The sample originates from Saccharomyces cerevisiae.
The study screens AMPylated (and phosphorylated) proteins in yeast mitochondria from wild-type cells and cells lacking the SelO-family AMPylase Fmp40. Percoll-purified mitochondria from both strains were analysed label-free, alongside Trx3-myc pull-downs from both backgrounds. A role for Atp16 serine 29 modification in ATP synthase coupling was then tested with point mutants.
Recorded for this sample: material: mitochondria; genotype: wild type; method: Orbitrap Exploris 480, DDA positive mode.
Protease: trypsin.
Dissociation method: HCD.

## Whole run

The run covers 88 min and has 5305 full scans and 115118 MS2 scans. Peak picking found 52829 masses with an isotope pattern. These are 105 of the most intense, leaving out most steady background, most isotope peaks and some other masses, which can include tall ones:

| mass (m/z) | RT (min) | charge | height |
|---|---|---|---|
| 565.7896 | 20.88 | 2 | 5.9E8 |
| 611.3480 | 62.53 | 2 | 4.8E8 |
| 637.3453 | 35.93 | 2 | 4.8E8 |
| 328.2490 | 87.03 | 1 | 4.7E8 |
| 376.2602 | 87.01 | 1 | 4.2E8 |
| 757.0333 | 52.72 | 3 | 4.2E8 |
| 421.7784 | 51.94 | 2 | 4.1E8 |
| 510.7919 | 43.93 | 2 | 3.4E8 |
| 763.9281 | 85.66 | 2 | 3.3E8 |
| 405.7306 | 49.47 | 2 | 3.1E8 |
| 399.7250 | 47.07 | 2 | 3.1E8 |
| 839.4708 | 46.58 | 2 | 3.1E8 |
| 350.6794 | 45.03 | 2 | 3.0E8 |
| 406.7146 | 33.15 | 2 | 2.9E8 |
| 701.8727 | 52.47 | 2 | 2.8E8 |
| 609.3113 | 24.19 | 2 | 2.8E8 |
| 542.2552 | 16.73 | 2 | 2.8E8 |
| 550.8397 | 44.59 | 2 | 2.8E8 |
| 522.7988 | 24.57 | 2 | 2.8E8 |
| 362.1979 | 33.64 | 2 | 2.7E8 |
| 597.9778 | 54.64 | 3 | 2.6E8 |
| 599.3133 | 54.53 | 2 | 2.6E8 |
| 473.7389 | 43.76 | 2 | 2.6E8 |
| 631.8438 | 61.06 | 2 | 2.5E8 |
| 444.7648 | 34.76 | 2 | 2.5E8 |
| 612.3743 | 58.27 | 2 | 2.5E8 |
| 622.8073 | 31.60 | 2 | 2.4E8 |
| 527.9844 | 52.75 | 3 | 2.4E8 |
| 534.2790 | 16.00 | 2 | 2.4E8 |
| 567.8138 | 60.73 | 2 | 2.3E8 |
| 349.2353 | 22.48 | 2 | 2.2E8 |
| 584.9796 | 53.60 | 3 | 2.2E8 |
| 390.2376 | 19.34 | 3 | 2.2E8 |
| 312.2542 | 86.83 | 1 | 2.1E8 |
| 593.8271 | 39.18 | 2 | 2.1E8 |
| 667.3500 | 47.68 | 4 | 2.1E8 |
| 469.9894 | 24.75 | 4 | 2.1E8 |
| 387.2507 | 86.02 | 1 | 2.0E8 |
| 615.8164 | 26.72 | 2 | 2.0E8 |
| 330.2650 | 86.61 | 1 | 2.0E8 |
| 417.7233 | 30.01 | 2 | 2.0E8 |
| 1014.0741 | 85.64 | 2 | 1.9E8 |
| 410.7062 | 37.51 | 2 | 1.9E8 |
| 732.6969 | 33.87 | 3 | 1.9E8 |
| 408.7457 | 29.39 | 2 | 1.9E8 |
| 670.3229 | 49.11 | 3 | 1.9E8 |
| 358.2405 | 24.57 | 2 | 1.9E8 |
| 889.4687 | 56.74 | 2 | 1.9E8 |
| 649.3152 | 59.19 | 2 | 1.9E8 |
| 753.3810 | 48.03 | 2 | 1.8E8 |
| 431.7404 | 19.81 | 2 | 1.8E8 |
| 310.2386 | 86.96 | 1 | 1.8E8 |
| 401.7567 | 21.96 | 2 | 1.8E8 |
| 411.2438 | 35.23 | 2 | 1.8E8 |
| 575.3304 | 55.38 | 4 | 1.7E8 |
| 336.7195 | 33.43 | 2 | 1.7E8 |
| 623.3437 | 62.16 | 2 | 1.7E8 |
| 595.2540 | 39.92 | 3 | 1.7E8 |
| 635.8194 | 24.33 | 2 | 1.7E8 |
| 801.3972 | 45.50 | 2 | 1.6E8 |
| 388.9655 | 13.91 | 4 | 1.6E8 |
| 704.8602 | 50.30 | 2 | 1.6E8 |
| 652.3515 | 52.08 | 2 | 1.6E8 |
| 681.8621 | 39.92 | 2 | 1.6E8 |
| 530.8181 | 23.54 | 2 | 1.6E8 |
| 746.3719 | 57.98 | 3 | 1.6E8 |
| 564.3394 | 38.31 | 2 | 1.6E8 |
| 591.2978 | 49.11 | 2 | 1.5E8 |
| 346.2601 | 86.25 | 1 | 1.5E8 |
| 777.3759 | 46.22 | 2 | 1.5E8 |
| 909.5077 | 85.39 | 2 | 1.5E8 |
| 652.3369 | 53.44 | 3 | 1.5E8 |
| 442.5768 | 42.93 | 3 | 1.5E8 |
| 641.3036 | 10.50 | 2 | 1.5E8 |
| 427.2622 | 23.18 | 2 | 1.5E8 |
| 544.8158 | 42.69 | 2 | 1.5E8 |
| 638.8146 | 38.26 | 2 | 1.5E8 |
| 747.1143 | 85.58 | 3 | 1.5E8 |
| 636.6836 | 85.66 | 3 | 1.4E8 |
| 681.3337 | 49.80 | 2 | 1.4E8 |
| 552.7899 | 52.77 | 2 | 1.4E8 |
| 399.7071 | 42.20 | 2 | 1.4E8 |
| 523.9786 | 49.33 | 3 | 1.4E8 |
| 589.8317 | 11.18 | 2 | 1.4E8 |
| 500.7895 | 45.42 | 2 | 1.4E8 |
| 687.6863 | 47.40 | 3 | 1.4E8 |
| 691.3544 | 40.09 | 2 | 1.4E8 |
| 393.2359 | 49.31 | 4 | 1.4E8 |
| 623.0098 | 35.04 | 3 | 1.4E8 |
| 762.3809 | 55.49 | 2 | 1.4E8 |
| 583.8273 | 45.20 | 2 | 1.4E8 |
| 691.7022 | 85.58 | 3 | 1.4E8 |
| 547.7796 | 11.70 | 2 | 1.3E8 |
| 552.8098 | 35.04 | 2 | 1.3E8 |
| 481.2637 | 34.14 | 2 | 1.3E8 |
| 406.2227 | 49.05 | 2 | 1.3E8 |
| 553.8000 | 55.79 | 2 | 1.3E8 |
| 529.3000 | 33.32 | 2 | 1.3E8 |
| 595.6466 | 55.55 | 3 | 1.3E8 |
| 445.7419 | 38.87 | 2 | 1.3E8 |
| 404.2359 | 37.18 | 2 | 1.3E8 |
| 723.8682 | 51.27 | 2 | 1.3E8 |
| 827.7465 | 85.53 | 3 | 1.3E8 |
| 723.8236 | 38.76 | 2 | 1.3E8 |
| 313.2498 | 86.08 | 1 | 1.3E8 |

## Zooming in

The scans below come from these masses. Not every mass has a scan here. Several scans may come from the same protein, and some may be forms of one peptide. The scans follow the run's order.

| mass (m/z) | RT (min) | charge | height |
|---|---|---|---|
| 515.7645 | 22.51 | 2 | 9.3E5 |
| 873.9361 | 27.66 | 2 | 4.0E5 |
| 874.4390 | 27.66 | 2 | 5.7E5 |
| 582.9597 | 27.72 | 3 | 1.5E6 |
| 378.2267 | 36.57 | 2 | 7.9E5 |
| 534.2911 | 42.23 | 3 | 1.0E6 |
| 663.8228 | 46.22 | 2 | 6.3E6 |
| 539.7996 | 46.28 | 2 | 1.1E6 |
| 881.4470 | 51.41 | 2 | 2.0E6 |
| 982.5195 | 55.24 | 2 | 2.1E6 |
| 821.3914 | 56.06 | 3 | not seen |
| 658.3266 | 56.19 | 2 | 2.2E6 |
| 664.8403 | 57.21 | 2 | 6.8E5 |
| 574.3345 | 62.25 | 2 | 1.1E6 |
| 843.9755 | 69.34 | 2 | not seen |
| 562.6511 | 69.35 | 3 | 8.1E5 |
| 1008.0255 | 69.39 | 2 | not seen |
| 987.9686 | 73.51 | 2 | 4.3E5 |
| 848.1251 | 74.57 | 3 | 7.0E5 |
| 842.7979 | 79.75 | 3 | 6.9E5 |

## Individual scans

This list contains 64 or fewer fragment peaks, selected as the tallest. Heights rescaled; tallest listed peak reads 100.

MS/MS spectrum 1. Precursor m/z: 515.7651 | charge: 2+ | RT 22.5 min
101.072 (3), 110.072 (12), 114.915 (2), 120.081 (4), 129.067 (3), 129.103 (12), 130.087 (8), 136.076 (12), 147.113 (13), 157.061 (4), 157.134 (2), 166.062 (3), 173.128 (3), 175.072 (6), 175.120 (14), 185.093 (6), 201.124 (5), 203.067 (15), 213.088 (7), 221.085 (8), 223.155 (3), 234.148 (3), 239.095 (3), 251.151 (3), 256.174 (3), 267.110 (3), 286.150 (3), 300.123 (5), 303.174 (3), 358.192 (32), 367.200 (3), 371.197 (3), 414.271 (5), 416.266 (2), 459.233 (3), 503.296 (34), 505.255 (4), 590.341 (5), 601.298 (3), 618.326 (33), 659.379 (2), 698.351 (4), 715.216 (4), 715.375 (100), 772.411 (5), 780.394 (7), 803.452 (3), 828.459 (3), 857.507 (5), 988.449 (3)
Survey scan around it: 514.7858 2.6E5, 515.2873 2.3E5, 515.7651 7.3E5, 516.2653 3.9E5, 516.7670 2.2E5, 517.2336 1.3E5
Peak annotations:
| m/z | ion |
|---|---|
| 175.12 | y1 |
| 303.17 | y2 |
| 416.27 | y3 |
| 503.30 | y4 |
| 618.33 | y5 |
| 715.38 | y6 |
| 358.19 | y6²⁺ |
| 828.46 | y7 |
| 203.07 | b2 |
| 286.15 | y2-NH3 |
| 601.30 | y5-NH3 |
| 698.35 | y6-NH3 |
| 175.07 | a2 |
| 173.13 | int SI-CO |
| 185.09 | int PD-CO |
| 201.12 | int SI |
| 213.09 | int PD |
| 300.12 | int PDS |
| 101.07 | immonium Q |
Best candidate: SDIPDSIQR
Confidence: 99%
Protein: Mitochondrial nicotinamide adenine dinucleotide transporter 1 (YIA6, P40556)

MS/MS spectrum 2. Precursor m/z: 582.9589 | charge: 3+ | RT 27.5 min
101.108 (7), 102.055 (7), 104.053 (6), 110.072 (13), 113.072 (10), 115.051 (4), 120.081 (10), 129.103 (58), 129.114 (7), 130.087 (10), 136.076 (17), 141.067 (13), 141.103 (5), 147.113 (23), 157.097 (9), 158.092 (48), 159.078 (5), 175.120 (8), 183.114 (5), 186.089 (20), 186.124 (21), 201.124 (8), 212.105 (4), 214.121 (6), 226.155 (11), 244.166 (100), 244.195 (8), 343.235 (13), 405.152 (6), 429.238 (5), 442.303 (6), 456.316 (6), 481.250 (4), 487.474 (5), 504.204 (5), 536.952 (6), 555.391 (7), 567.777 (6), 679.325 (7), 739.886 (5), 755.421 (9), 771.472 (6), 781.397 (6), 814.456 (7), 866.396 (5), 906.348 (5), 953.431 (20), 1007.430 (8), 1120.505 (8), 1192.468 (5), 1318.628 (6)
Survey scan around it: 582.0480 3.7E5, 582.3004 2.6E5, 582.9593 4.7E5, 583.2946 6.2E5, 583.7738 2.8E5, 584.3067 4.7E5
Peak annotations:
| m/z | ion |
|---|---|
| 147.11 | y1 |
| 244.17 | y2 |
| 343.24 | y3 |
| 442.30 | y4 |
| 555.39 | y5 |
| 771.47 | y7 |
| 781.40 | y14²⁺ |
| 186.09 | b2 |
| 1192.47 | b11 |
| 129.10 | y1-H2O |
| 130.09 | y1-NH3 |
| 226.16 | y2-H2O |
| 158.09 | a2 |
| 141.07 | int TG-H2O |
| 159.08 | int TG |
| 429.24 | int TDIV |
| 101.11 | immonium K |
| 102.06 | immonium E |
| 104.05 | immonium M |
Best candidate: NATGMKEDETDIVVPK
Confidence: 90%
Protein: Inner membrane assembly complex subunit 22 (INA22, P40576)

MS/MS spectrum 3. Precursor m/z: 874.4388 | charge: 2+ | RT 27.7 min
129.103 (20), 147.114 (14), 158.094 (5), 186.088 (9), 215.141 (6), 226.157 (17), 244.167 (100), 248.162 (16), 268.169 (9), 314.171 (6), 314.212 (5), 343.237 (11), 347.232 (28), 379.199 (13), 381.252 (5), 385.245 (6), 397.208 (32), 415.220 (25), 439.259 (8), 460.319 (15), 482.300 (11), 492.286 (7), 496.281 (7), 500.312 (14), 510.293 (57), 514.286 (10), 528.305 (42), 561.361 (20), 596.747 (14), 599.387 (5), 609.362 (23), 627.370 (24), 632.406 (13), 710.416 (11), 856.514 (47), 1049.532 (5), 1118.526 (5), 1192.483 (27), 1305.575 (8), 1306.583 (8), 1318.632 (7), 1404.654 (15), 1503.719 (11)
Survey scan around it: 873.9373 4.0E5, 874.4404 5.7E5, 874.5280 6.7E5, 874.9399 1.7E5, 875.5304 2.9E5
Peak annotations:
| m/z | ion |
|---|---|
| 147.11 | y1 |
| 244.17 | y2 |
| 343.24 | y3 |
| 186.09 | b2 |
| 1192.48 | b11 |
| 596.75 | b11²⁺ |
| 1305.58 | b12 |
| 1404.65 | b13 |
| 1503.72 | b14 |
| 129.10 | y1-H2O |
| 226.16 | y2-H2O |
| 158.09 | a2 |
| 1306.58 | b12 M+1 |
Best candidate: NATGMKEDETDIVVPK with an M+1 precursor
Confidence: 90%
Protein: Inner membrane assembly complex subunit 22 (INA22, P40576)

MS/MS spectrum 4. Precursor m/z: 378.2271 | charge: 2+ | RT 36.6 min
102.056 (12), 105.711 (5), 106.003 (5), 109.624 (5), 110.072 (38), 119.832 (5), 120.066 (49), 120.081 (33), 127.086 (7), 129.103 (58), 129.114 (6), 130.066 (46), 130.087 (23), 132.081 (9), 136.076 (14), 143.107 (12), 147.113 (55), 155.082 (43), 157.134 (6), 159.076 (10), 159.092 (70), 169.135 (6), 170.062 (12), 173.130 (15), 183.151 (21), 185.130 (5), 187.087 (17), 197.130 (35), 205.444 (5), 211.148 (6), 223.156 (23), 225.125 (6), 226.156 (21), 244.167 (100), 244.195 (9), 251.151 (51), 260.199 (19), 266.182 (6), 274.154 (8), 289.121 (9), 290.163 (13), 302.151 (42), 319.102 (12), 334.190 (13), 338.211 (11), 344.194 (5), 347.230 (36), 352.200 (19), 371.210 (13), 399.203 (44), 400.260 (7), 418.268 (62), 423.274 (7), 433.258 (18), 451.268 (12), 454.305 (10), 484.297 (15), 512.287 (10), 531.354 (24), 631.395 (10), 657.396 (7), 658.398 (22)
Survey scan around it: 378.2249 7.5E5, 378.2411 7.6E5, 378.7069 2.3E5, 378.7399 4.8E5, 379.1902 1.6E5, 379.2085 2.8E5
Peak annotations:
| m/z | ion |
|---|---|
| 147.11 | y1 |
| 244.17 | y2 |
| 454.31 | y4 |
| 658.40 | y6 |
| 155.08 | b2 |
| 302.15 | b3 |
| 399.20 | b4 |
| 512.29 | b5 |
| 129.10 | y1-H2O |
| 130.09 | y1-NH3 |
| 226.16 | y2-H2O |
| 127.09 | a2 |
| 274.15 | a3 |
| 371.21 | a4 |
| 484.30 | a5 |
| 120.08 | immonium F |
Best candidate: PGFPIPK
Confidence: 99%
Protein: Uncharacterized mitochondrial outer membrane protein YDR381C-A (YDR381C-A, Q3E6R5)

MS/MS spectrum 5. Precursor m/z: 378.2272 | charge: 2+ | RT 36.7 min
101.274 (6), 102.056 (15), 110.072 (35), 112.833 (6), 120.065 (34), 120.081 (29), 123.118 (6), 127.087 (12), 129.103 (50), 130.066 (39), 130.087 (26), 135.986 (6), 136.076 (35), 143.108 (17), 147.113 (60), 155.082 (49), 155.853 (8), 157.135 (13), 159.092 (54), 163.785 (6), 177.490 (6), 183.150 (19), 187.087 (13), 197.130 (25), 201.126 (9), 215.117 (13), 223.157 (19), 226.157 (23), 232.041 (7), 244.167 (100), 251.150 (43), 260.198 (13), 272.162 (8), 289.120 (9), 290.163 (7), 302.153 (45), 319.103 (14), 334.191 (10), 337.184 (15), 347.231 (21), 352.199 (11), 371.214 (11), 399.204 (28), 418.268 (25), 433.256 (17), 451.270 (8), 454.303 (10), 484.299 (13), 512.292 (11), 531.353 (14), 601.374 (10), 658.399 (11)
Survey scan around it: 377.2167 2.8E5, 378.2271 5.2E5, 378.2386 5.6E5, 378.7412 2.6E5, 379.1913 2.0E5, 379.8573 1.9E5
Same precursor as scan 4 and at about the same time. The peaks in common include that scan's b2, b3, b4, b5, y1, y2, y4 and y6.
Peak annotations:
| m/z | ion |
|---|---|
| 147.11 | y1 |
| 244.17 | y2 |
| 454.30 | y4 |
| 601.37 | y5 |
| 658.40 | y6 |
| 155.08 | b2 |
| 302.15 | b3 |
| 399.20 | b4 |
| 512.29 | b5 |
| 129.10 | y1-H2O |
| 130.09 | y1-NH3 |
| 226.16 | y2-H2O |
| 127.09 | a2 |
| 120.08 | immonium F |
Best candidate: PGFPIPK
Confidence: 99%
Protein: Uncharacterized mitochondrial outer membrane protein YDR381C-A (YDR381C-A, Q3E6R5)

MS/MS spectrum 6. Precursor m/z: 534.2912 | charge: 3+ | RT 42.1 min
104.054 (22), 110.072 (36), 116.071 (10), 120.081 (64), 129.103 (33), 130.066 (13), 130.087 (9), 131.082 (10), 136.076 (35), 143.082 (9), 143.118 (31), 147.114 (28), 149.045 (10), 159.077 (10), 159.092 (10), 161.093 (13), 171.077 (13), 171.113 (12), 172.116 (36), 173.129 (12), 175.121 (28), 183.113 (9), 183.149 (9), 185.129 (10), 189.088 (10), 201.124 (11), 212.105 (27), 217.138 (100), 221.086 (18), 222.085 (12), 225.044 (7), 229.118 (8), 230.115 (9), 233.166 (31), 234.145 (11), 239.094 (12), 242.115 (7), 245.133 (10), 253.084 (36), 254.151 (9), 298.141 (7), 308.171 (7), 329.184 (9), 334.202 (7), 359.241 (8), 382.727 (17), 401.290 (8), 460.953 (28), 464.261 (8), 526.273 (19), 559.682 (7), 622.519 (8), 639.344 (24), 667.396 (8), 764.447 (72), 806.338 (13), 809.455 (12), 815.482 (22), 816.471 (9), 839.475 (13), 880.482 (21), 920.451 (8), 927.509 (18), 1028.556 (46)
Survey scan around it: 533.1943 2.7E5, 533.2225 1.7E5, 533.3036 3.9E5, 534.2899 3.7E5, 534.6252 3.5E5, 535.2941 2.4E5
Peak annotations:
| m/z | ion |
|---|---|
| 175.12 | y1 |
| 401.29 | y3 |
| 667.40 | y5 |
| 334.20 | y5²⁺ |
| 764.45 | y6 |
| 382.73 | y6²⁺ |
| 927.51 | y7 |
| 464.26 | y7²⁺ |
| 1028.56 | y8 |
| 245.13 | b2 |
| 217.14 | a2 |
| 212.11 | int ASA-H2O |
| 230.12 | int ASA |
| 329.18 | int ASAV |
| 104.05 | immonium M |
| 110.07 | immonium H |
| 136.08 | immonium Y |
Best candidate: MIASAVTYPHEILR
Confidence: 99%
Protein: Mitochondrial nicotinamide adenine dinucleotide transporter 1 (YIA6, P40556)

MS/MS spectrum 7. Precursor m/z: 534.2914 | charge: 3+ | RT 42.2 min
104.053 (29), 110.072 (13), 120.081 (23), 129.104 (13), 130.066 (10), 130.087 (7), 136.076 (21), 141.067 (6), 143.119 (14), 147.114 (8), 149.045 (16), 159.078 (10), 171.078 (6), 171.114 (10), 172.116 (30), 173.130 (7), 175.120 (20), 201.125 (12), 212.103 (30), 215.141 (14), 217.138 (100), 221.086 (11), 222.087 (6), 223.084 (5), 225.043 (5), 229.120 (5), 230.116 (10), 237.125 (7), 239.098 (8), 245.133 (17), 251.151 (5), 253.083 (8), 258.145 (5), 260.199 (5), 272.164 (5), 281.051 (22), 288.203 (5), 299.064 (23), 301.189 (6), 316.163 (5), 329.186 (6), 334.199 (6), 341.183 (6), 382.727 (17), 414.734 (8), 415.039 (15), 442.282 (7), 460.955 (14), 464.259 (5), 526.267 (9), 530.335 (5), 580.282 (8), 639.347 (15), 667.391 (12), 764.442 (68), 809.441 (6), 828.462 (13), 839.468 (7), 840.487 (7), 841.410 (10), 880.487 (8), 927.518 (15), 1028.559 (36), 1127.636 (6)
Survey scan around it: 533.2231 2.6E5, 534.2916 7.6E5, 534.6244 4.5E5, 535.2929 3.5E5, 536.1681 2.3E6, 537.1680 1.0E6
The same precursor as scan 6 and at about the same time. The peaks in common include that scan's y1, y5, y5²⁺, y6, y6²⁺, y7, y7²⁺ and y8.
Peak annotations:
| m/z | ion |
|---|---|
| 175.12 | y1 |
| 288.20 | y2 |
| 530.34 | y4 |
| 667.39 | y5 |
| 334.20 | y5²⁺ |
| 764.44 | y6 |
| 382.73 | y6²⁺ |
| 927.52 | y7 |
| 464.26 | y7²⁺ |
| 1028.56 | y8 |
| 1127.64 | y9 |
| 245.13 | b2 |
| 217.14 | a2 |
| 141.07 | int AS-H2O |
| 143.12 | int AV-CO |
| 159.08 | int AS |
| 171.11 | int AV |
| 173.13 | int VT-CO |
| 201.13 | int VT |
| 212.10 | int ASA-H2O |
| 230.12 | int ASA |
| 258.15 | int SAV |
| 272.16 | int IAS |
| 329.19 | int ASAV |
| 104.05 | immonium M |
| 110.07 | immonium H |
| 136.08 | immonium Y |
Best candidate: MIASAVTYPHEILR
Confidence: 99%
Protein: Mitochondrial nicotinamide adenine dinucleotide transporter 1 (YIA6, P40556)

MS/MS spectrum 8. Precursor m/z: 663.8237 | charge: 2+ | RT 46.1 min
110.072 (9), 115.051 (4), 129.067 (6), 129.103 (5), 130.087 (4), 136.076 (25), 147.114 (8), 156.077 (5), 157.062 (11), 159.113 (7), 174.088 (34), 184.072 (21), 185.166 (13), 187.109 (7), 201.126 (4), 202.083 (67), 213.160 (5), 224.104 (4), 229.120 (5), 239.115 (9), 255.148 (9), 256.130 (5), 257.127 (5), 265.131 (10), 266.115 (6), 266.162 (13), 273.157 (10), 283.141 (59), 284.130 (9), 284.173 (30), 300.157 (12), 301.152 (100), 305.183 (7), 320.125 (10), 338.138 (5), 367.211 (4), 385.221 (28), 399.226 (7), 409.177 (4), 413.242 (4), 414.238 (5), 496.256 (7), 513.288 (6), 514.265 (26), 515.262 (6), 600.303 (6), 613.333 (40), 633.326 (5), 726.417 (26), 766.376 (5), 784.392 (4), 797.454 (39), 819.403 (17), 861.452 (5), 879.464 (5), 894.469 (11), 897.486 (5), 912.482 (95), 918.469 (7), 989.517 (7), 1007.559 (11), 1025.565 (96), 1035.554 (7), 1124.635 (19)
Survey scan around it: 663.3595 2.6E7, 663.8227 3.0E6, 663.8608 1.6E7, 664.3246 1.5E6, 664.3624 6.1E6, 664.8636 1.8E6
Peak annotations:
| m/z | ion |
|---|---|
| 147.11 | y1 |
| 305.18 | y3 |
| 633.33 | y6 |
| 819.40 | y7 |
| 918.47 | y8 |
| 989.52 | y9 |
| 338.14 | b3 |
| 409.18 | b4 |
| 129.10 | y1-H2O |
| 130.09 | y1-NH3 |
| 187.11 | y2-NH3 |
| 157.06 | b2-H2O |
| 320.13 | b3-H2O |
| 136.08 | immonium Y |
Best candidate: SSYAVWNDVTGK
Confidence: 90%
Protein: Ketol-acid reductoisomerase, mitochondrial (ILV5, P06168)

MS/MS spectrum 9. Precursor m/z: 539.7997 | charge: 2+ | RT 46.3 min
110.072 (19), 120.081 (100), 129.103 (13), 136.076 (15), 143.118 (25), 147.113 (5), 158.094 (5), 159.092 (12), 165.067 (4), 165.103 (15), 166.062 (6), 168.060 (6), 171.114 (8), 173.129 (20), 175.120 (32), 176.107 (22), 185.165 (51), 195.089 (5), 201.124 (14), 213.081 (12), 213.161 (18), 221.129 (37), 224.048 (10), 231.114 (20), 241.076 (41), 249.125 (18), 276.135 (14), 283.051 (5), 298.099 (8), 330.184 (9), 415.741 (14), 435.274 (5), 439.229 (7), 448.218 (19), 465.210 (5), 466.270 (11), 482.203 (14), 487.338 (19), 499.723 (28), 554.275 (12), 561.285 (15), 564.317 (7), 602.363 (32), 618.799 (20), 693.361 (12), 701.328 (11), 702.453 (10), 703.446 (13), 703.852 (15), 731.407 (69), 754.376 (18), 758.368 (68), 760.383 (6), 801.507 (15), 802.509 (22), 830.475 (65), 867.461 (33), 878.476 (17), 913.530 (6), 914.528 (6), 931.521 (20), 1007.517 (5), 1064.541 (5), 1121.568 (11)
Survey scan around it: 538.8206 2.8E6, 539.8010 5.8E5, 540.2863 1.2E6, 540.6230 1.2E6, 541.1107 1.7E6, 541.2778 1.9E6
Peak annotations:
| m/z | ion |
|---|---|
| 175.12 | y1 |
| 487.34 | y4 |
| 602.36 | y5 |
| 731.41 | y6 |
| 830.48 | y7 |
| 415.74 | y7²⁺ |
| 931.52 | y8 |
| 466.27 | y8²⁺ |
| 249.13 | b2 |
| 158.09 | y1-NH3 |
| 231.11 | b2-H2O |
| 330.18 | b3-H2O |
| 758.37 | b7-H2O |
| 221.13 | a2 |
| 173.13 | int TV-CO |
| 201.12 | int TV |
| 120.08 | immonium F |
Best candidate: FTVEDAIKR
Confidence: 99%
Protein: Ketol-acid reductoisomerase, mitochondrial (ILV5, P06168)

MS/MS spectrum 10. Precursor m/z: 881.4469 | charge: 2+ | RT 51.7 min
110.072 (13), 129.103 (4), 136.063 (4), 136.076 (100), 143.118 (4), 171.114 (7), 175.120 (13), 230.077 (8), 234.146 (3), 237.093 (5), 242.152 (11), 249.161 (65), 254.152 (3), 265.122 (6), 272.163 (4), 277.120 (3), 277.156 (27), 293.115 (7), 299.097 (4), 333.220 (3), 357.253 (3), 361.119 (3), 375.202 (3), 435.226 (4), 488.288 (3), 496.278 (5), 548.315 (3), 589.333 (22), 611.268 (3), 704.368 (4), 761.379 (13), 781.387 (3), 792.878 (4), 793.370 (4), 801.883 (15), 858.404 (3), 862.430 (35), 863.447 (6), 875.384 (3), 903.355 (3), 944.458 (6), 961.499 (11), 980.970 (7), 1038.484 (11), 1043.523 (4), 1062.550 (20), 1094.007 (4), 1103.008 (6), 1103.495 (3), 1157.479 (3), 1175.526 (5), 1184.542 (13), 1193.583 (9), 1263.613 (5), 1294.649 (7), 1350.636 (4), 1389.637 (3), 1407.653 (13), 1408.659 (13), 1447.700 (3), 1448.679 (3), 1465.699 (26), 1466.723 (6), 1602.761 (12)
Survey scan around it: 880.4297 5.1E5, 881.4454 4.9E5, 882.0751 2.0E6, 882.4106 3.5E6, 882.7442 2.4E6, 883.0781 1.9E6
Peak annotations:
| m/z | ion |
|---|---|
| 175.12 | y1 |
| 781.39 | y6 |
| 944.46 | y7 |
| 1043.52 | y8 |
| 1263.61 | y10 |
| 1350.64 | y11 |
| 1407.65 | y12 |
| 171.11 | b2 |
| 242.15 | b3 |
| 1389.64 | y12-H2O |
| 1193.58 | b12-NH3 |
| 1294.65 | b13-NH3 |
| 143.12 | a2 |
| 136.08 | immonium Y |
| 1408.66 | y12 M+1 |
Best candidate: AVAIGSGYVYQTTFER
Confidence: 99%
Protein: Ketol-acid reductoisomerase, mitochondrial (ILV5, P06168)

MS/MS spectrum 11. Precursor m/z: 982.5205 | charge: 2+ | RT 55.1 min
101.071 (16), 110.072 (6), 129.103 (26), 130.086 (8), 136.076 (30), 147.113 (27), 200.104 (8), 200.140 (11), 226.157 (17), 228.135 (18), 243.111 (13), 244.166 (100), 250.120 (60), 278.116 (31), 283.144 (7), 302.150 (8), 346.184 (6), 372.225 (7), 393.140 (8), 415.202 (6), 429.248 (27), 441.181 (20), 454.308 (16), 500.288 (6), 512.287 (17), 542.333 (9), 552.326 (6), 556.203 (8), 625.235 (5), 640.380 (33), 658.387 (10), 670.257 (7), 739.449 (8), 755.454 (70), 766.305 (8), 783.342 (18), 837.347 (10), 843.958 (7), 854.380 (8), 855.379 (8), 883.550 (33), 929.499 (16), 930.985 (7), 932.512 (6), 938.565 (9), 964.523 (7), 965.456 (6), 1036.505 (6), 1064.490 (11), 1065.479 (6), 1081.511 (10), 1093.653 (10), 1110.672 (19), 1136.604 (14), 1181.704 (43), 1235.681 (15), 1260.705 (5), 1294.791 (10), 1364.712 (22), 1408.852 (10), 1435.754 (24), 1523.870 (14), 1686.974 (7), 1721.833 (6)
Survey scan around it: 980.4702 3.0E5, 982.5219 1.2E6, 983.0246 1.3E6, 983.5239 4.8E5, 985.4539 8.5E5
Against scan 5, the neutral mass is about 1208.59 Da heavier. The peaks in common include that scan's y1, y2, y4 and y6.
Peak annotations:
| m/z | ion |
|---|---|
| 147.11 | y1 |
| 244.17 | y2 |
| 454.31 | y4 |
| 658.39 | y6 |
| 755.45 | y7 |
| 883.55 | y8 |
| 1110.67 | y10 |
| 1181.70 | y11 |
| 1294.79 | y12 |
| 1408.85 | y13 |
| 1523.87 | y14 |
| 843.96 | y15²⁺ |
| 278.12 | b2 |
| 441.18 | b3 |
| 556.20 | b4 |
| 670.26 | b5 |
| 783.34 | b6 |
| 854.38 | b7 |
| 1081.51 | b9 |
| 129.10 | y1-H2O |
| 130.09 | y1-NH3 |
| 226.16 | y2-H2O |
| 1093.65 | y10-NH3 |
| 766.31 | b6-NH3 |
| 837.35 | b7-NH3 |
| 1064.49 | b9-NH3 |
| 250.12 | a2 |
| 200.10 | int AQ |
| 200.14 | int NL-CO |
| 228.14 | int NL |
| 302.15 | int PGF |
| 512.29 | int PGFPI |
| 101.07 | immonium Q |
| 136.08 | immonium Y |
| 855.38 | b7 M+1 |
Best candidate: NYYDNLAQVKPGFPIPK
Confidence: 99%
Protein: Uncharacterized mitochondrial outer membrane protein YDR381C-A (YDR381C-A, Q3E6R5)

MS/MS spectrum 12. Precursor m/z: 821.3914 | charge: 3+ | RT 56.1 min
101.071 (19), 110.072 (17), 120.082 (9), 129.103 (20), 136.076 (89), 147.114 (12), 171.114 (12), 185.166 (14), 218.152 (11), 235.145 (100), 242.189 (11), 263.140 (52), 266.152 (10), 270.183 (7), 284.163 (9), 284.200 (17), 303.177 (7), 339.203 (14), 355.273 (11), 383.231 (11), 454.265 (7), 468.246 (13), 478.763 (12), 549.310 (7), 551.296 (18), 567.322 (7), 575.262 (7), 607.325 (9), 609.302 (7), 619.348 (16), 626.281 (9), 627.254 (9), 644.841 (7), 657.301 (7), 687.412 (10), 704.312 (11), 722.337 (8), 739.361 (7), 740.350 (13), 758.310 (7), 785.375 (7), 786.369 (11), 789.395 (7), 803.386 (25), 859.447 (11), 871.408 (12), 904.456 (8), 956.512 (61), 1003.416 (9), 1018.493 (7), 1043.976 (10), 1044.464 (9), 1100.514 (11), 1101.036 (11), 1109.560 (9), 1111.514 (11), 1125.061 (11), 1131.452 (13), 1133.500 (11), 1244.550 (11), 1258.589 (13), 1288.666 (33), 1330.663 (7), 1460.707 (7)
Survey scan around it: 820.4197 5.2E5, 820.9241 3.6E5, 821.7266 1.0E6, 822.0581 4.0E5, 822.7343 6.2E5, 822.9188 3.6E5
Peak annotations:
| m/z | ion |
|---|---|
| 147.11 | y1 |
| 218.15 | y2 |
| 687.41 | y6 |
| 859.45 | y8 |
| 956.51 | y9 |
| 478.76 | y9²⁺ |
| 1460.71 | y13 |
| 1043.98 | y19²⁺ |
| 1100.51 | y20²⁺ |
| 263.14 | b2 |
| 1133.50 | b10 |
| 129.10 | y1-H2O |
| 722.34 | y13-NH3²⁺ |
| 235.15 | a2 |
| 626.28 | int PGDLNE |
| 101.07 | immonium Q |
| 110.07 | immonium H |
| 136.08 | immonium Y |
Best candidate: VYLSGDVHMMMNQPGDLNEIAK
Confidence: 90%
Protein: Inner membrane assembly complex subunit 22 (INA22, P40576)

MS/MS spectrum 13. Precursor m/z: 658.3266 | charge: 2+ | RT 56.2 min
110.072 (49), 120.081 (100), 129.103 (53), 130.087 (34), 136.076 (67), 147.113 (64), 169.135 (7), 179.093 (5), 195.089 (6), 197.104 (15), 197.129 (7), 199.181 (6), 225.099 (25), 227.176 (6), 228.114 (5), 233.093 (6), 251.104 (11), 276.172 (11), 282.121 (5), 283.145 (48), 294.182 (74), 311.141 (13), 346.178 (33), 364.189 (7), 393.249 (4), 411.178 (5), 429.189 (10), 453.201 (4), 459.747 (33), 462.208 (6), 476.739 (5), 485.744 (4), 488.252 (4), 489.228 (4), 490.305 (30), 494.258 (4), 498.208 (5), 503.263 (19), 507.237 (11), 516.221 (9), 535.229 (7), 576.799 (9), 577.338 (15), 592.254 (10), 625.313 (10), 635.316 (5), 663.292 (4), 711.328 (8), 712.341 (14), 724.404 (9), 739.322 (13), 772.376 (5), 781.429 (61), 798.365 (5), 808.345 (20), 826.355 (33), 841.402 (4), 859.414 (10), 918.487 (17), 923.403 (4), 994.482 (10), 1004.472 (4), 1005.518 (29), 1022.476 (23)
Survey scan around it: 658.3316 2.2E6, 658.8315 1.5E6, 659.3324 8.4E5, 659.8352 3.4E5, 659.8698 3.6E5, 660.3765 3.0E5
Peak annotations:
| m/z | ion |
|---|---|
| 147.11 | y1 |
| 294.18 | y2 |
| 393.25 | y3 |
| 490.31 | y4 |
| 577.34 | y5 |
| 724.40 | y6 |
| 781.43 | y7 |
| 918.49 | y8 |
| 459.75 | y8²⁺ |
| 1005.52 | y9 |
| 503.26 | y9²⁺ |
| 576.80 | y10²⁺ |
| 311.14 | b2 |
| 535.23 | b4 |
| 592.25 | b5 |
| 739.32 | b6 |
| 826.36 | b7 |
| 923.40 | b8 |
| 462.21 | b8²⁺ |
| 1022.48 | b9 |
| 129.10 | y1-H2O |
| 130.09 | y1-NH3 |
| 276.17 | y2-H2O |
| 494.26 | y9-H2O²⁺ |
| 808.35 | b7-H2O |
| 453.20 | b8-H2O²⁺ |
| 1004.47 | b9-H2O |
| 283.15 | a2 |
| 507.24 | a4 |
| 711.33 | a6 |
| 798.37 | a7 |
| 994.48 | a9 |
| 169.14 | int PV-CO |
| 195.09 | int HG |
| 197.10 | int SH-CO |
| 197.13 | int PV |
| 225.10 | int SH |
| 282.12 | int SHG |
| 429.19 | int FSHG |
| 110.07 | immonium H |
| 120.08 | immonium F |
| 136.08 | immonium Y |
Best candidate: YFSHGFSPVFK
Confidence: 99%
Protein: Ketol-acid reductoisomerase, mitochondrial (ILV5, P06168)

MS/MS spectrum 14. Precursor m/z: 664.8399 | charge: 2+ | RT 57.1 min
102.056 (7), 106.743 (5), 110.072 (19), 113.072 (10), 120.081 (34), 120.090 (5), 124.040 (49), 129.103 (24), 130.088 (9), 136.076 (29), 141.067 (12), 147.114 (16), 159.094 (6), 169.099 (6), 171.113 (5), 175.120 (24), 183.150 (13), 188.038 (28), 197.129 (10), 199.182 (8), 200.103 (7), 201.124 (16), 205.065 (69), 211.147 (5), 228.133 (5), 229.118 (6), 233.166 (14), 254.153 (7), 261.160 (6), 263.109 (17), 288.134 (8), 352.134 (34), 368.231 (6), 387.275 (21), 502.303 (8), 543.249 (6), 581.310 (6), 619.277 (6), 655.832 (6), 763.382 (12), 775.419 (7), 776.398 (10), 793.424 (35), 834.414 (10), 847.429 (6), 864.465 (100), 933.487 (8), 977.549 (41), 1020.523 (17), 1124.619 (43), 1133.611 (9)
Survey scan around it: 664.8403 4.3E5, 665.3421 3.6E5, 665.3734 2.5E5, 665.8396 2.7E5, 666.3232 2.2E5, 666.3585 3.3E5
Peak annotations:
| m/z | ion |
|---|---|
| 175.12 | y1 |
| 387.28 | y3 |
| 502.30 | y4 |
| 793.42 | y6 |
| 864.47 | y7 |
| 977.55 | y8 |
| 1124.62 | y9 |
| 205.07 | b2 |
| 352.13 | b3 |
| 775.42 | y6-H2O |
| 776.40 | y6-NH3 |
| 847.43 | y7-NH3 |
| 141.07 | b2-CH4SO |
| 763.38 | b7-CH4SO |
| 655.83 | prec-H2O²⁺ |
| 200.10 | int AQ |
| 233.17 | int FL-CO |
| 261.16 | int FL |
| 120.08 | immonium F |
| 136.08 | immonium Y |
Best candidate: GM(+15.99)FLAQYDVLR
Confidence: 99%
Protein: Ketol-acid reductoisomerase, mitochondrial (ILV5, P06168)

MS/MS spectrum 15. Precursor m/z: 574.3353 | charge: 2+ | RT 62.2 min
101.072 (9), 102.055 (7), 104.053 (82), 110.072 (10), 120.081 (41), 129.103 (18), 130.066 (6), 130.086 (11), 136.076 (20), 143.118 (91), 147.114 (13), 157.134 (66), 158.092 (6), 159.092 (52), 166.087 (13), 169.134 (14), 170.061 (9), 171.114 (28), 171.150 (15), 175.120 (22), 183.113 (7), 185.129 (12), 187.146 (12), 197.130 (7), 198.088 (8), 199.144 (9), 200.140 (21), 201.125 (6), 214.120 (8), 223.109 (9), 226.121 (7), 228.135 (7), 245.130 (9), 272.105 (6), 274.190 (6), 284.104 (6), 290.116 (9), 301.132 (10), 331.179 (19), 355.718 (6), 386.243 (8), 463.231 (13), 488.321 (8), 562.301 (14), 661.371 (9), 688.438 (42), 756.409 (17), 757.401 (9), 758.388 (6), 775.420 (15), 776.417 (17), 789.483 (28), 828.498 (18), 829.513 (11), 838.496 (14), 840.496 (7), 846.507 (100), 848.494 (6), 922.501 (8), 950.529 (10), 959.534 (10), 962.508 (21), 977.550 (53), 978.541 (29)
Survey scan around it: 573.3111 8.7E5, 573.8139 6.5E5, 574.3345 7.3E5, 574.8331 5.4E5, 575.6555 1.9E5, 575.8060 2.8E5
Peak annotations:
| m/z | ion |
|---|---|
| 175.12 | y1 |
| 274.19 | y2 |
| 488.32 | y4 |
| 688.44 | y6 |
| 789.48 | y7 |
| 846.51 | y8 |
| 977.55 | y9 |
| 171.11 | b2 |
| 158.09 | y1-NH3 |
| 386.24 | y7-H2O²⁺ |
| 828.50 | y8-H2O |
| 959.53 | y9-H2O |
| 143.12 | a2 |
| 183.11 | int LS-H2O |
| 201.13 | int LS |
| 290.12 | int MGT |
| 104.05 | immonium M |
Best candidate: GIMGTLSTIVR
Confidence: 90%
Protein: Mitochondrial nicotinamide adenine dinucleotide transporter 1 (YIA6, P40556)

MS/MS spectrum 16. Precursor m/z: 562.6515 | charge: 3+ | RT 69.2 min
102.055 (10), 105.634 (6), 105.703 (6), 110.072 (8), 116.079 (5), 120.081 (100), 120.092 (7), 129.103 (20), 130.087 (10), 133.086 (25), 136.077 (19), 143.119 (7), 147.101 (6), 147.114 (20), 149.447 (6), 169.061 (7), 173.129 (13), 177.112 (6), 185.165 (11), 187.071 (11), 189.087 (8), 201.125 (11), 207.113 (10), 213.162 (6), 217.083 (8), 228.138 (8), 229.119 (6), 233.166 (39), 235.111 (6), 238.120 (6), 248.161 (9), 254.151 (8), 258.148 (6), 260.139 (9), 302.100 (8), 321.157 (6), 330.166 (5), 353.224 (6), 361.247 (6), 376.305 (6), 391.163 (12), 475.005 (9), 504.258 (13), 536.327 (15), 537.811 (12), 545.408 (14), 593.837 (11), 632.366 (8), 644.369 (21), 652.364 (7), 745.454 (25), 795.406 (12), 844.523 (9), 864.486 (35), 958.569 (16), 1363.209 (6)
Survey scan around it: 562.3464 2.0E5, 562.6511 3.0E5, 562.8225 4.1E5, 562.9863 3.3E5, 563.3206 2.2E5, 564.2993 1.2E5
Peak annotations:
| m/z | ion |
|---|---|
| 147.11 | y1 |
| 504.26 | y4 |
| 632.37 | y5 |
| 745.45 | y6 |
| 844.52 | y7 |
| 958.57 | y8 |
| 536.33 | y9²⁺ |
| 593.84 | y10²⁺ |
| 644.37 | y11²⁺ |
| 187.07 | b2 |
| 129.10 | y1-H2O |
| 130.09 | y1-NH3 |
| 258.15 | y2-H2O |
| 169.06 | b2-H2O |
| 102.06 | a1 |
| 330.17 | int TDL |
Best candidate: EGIVTDLNVLKDLEK
Confidence: 99%
Protein: Inner membrane assembly complex subunit 22 (INA22, P40576)

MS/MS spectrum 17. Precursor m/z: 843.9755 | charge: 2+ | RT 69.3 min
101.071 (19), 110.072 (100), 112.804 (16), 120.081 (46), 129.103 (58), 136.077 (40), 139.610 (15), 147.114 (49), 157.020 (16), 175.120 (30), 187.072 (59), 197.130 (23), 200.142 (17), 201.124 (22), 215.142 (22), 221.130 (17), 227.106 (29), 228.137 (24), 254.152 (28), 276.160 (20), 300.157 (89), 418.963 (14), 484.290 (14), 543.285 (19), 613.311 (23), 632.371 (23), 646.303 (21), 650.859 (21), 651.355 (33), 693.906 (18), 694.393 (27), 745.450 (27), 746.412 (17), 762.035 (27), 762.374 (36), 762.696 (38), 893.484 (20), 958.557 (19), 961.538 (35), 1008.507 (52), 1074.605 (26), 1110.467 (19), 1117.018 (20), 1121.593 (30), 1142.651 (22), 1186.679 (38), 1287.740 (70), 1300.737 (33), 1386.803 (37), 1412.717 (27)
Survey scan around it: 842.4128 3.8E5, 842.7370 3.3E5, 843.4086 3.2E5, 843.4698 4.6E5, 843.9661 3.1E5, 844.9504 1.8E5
Peak annotations:
| m/z | ion |
|---|---|
| 147.11 | y1 |
| 276.16 | y2 |
| 632.37 | y5 |
| 745.45 | y6 |
| 958.56 | y8 |
| 1186.68 | y10 |
| 1287.74 | y11 |
| 1386.80 | y12 |
| 693.91 | y12²⁺ |
| 187.07 | b2 |
| 300.16 | b3 |
| 129.10 | y1-H2O |
Best candidate: EGIVTDLNVLKDLEK with an M+1 precursor
Confidence: 99%
Protein: Inner membrane assembly complex subunit 22 (INA22, P40576)

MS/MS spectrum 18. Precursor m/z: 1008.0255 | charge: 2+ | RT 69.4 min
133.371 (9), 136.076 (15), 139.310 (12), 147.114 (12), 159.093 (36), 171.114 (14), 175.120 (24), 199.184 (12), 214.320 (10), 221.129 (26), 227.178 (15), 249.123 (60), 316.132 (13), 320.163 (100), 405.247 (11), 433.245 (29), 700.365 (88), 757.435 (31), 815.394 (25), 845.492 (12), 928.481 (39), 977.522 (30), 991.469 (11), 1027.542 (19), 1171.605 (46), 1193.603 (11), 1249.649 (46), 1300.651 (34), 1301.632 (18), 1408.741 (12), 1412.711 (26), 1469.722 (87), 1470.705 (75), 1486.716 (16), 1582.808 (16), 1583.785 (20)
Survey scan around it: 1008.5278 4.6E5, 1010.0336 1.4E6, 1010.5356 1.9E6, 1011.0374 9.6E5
Peak annotations:
| m/z | ion |
|---|---|
| 175.12 | y1 |
| 757.44 | y7 |
| 977.52 | y9 |
| 1249.65 | y12 |
| 1412.71 | y13 |
| 1469.72 | y14 |
| 1582.81 | y15 |
| 249.12 | b2 |
| 320.16 | b3 |
| 433.25 | b4 |
| 221.13 | a2 |
| 171.11 | int IG |
| 199.18 | int LI-CO |
| 227.18 | int LI |
| 136.08 | immonium Y |
Best candidate: TFALIGYGSQGYGQGLNLR
Confidence: 99%
Protein: Ketol-acid reductoisomerase, mitochondrial (ILV5, P06168)

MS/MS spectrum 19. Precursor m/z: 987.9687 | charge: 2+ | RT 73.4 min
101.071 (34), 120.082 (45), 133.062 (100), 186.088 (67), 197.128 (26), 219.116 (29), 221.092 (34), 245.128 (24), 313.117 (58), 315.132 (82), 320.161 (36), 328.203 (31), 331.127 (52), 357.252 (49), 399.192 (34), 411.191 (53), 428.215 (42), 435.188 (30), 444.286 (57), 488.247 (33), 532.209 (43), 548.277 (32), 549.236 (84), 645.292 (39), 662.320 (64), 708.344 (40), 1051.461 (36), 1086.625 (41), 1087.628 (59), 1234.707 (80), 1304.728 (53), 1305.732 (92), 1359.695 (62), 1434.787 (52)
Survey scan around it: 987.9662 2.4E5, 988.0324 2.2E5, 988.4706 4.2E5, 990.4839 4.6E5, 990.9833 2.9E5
Peak annotations:
| m/z | ion |
|---|---|
| 133.06 | y1 |
| 488.25 | y5 |
| 708.34 | y7 |
| 331.13 | b3 |
| 549.24 | b5 |
| 662.32 | b6 |
| 313.12 | b3-H2O |
| 532.21 | b5-NH3 |
| 645.29 | b6-NH3 |
| 320.16 | int TFA |
| 435.19 | int DTFA |
| 101.07 | immonium Q |
| 120.08 | immonium F |
Best candidate: NDTFALIGYGSQGYGQGLN
Confidence: 90%
Protein: Ketol-acid reductoisomerase, mitochondrial (ILV5, P06168)

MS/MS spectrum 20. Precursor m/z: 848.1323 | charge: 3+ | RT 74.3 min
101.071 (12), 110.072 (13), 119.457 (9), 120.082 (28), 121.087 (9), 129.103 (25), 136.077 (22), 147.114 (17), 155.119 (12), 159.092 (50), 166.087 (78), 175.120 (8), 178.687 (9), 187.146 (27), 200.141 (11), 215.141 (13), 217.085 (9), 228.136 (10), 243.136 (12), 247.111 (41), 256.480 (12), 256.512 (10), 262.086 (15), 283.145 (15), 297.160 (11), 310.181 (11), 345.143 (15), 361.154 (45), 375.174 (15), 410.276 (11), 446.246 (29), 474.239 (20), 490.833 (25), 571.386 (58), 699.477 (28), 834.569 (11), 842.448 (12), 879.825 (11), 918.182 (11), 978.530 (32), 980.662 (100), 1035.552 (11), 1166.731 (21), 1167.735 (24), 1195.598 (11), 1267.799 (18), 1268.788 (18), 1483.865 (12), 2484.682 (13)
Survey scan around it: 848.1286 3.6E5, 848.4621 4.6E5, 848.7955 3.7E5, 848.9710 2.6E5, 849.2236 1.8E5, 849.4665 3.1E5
Peak annotations:
| m/z | ion |
|---|---|
| 147.11 | y1 |
| 571.39 | y5 |
| 699.48 | y6 |
| 980.66 | y9 |
| 490.83 | y9²⁺ |
| 1166.73 | y10 |
| 1267.80 | y11 |
| 1483.87 | y13 |
| 978.53 | y18²⁺ |
| 247.11 | b2 |
| 361.15 | b3 |
| 474.24 | b4 |
| 129.10 | y1-H2O |
| 297.16 | b3-CH4SO |
| 446.25 | a4 |
| 842.45 | prec-NH3³⁺ |
| 187.15 | int LT-CO |
| 200.14 | int NL-CO |
| 215.14 | int LT |
| 217.09 | int SE |
| 228.14 | int NL |
| 262.09 | int M(+15.99)N |
| 345.14 | int QSE |
| 375.17 | int M(+15.99)NL |
| 410.28 | int PAIK |
| 101.07 | immonium Q |
| 159.09 | immonium W |
| 1167.74 | y10 M+1 |
Best candidate: VM(+15.99)NLLSDAAQSETWPAIKPLLTK
Confidence: 99%
Protein: Ketol-acid reductoisomerase, mitochondrial (ILV5, P06168)

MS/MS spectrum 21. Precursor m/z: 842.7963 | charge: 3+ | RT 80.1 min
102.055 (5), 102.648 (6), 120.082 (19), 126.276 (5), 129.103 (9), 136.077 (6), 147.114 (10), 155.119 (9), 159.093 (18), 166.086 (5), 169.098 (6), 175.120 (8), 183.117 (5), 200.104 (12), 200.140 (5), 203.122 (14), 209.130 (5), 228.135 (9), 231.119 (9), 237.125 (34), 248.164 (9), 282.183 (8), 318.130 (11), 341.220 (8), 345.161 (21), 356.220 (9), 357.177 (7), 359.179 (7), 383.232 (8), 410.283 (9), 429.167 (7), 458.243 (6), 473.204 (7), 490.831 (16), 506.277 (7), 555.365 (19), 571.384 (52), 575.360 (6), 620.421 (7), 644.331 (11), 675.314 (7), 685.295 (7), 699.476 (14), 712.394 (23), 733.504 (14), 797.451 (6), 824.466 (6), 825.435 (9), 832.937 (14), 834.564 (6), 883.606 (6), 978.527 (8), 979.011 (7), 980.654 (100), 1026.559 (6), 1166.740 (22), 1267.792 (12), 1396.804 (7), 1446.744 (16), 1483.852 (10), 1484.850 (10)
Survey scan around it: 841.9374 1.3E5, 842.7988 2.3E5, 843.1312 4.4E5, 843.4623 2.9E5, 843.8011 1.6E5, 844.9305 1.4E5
Against scan 20, this peptide measures about 16.01 Da lighter. The peaks in common include that scan's y5, y6, y9, y9²⁺, y10, y11, y13 and y18²⁺.
Peak annotations:
| m/z | ion |
|---|---|
| 147.11 | y1 |
| 248.16 | y2 |
| 571.38 | y5 |
| 699.48 | y6 |
| 883.61 | y8 |
| 980.65 | y9 |
| 490.83 | y9²⁺ |
| 1166.74 | y10 |
| 1267.79 | y11 |
| 1396.80 | y12 |
| 1483.85 | y13 |
| 978.53 | y18²⁺ |
| 231.12 | b2 |
| 345.16 | b3 |
| 458.24 | b4 |
| 129.10 | y1-H2O |
| 575.36 | y10-NH3²⁺ |
| 797.45 | y14-H2O²⁺ |
| 1026.56 | y19-NH3²⁺ |
| 203.12 | a2 |
| 169.10 | int PA |
| 200.10 | int AQ |
| 200.14 | int NL-CO |
| 228.14 | int NL |
| 282.18 | int PAI |
| 318.13 | int SET |
| 341.22 | int NLL |
| 359.18 | int MNL |
| 102.06 | immonium E |
| 159.09 | immonium W |
| 1484.85 | y13 M+1 |
Best candidate: VMNLLSDAAQSETWPAIKPLLTK
Confidence: 99%
Protein: Ketol-acid reductoisomerase, mitochondrial (ILV5, P06168)

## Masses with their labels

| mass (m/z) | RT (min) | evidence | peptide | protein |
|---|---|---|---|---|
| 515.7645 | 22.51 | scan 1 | SDIPDSIQR | YIA6 |
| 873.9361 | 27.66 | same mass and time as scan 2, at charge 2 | NATGMKEDETDIVVPK | INA22 |
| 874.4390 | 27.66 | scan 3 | NATGMKEDETDIVVPK with an M+1 precursor | INA22 |
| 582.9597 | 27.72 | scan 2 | NATGMKEDETDIVVPK | INA22 |
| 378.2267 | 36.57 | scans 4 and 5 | PGFPIPK | YDR381C-A |
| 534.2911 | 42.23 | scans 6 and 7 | MIASAVTYPHEILR | YIA6 |
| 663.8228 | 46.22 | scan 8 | SSYAVWNDVTGK | ILV5 |
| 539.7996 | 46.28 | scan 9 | FTVEDAIKR | ILV5 |
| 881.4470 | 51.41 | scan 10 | AVAIGSGYVYQTTFER | ILV5 |
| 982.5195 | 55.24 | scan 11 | NYYDNLAQVKPGFPIPK | YDR381C-A |
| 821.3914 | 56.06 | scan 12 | VYLSGDVHMMMNQPGDLNEIAK | INA22 |
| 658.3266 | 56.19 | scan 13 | YFSHGFSPVFK | ILV5 |
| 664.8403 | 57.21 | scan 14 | GM(+15.99)FLAQYDVLR | ILV5 |
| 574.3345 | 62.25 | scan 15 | GIMGTLSTIVR | YIA6 |
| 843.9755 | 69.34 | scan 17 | EGIVTDLNVLKDLEK with an M+1 precursor | INA22 |
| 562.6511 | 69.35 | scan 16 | EGIVTDLNVLKDLEK | INA22 |
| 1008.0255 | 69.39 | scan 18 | TFALIGYGSQGYGQGLNLR | ILV5 |
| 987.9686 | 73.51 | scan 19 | NDTFALIGYGSQGYGQGLN | ILV5 |
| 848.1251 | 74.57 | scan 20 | VM(+15.99)NLLSDAAQSETWPAIKPLLTK | ILV5 |
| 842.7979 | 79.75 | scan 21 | VMNLLSDAAQSETWPAIKPLLTK | ILV5 |

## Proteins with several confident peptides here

- Scans 1, 6, 7 and 15: 3 peptides of Mitochondrial nicotinamide adenine dinucleotide transporter 1 (YIA6, P40556). These scans cover residues 121-131, 290-303 and 310-318 of its 373 residues.
- Scans 2, 3, 12, 16 and 17: 3 peptides of Inner membrane assembly complex subunit 22 (INA22, P40576). These scans cover residues 117-132, 164-178 and 186-207 of its 216 residues.
- Scans 4, 5 and 11: 2 peptides of Uncharacterized mitochondrial outer membrane protein YDR381C-A (YDR381C-A, Q3E6R5). These scans cover residues 53-69 of its 114 residues.
- Scans 8, 9, 10, 13, 14, 18, 19, 20 and 21: 8 peptides of Ketol-acid reductoisomerase, mitochondrial (ILV5, P06168). These scans cover residues 77-97, 129-137, 141-163, 168-178, 215-226, 235-250 and 269-279 of its 395 residues.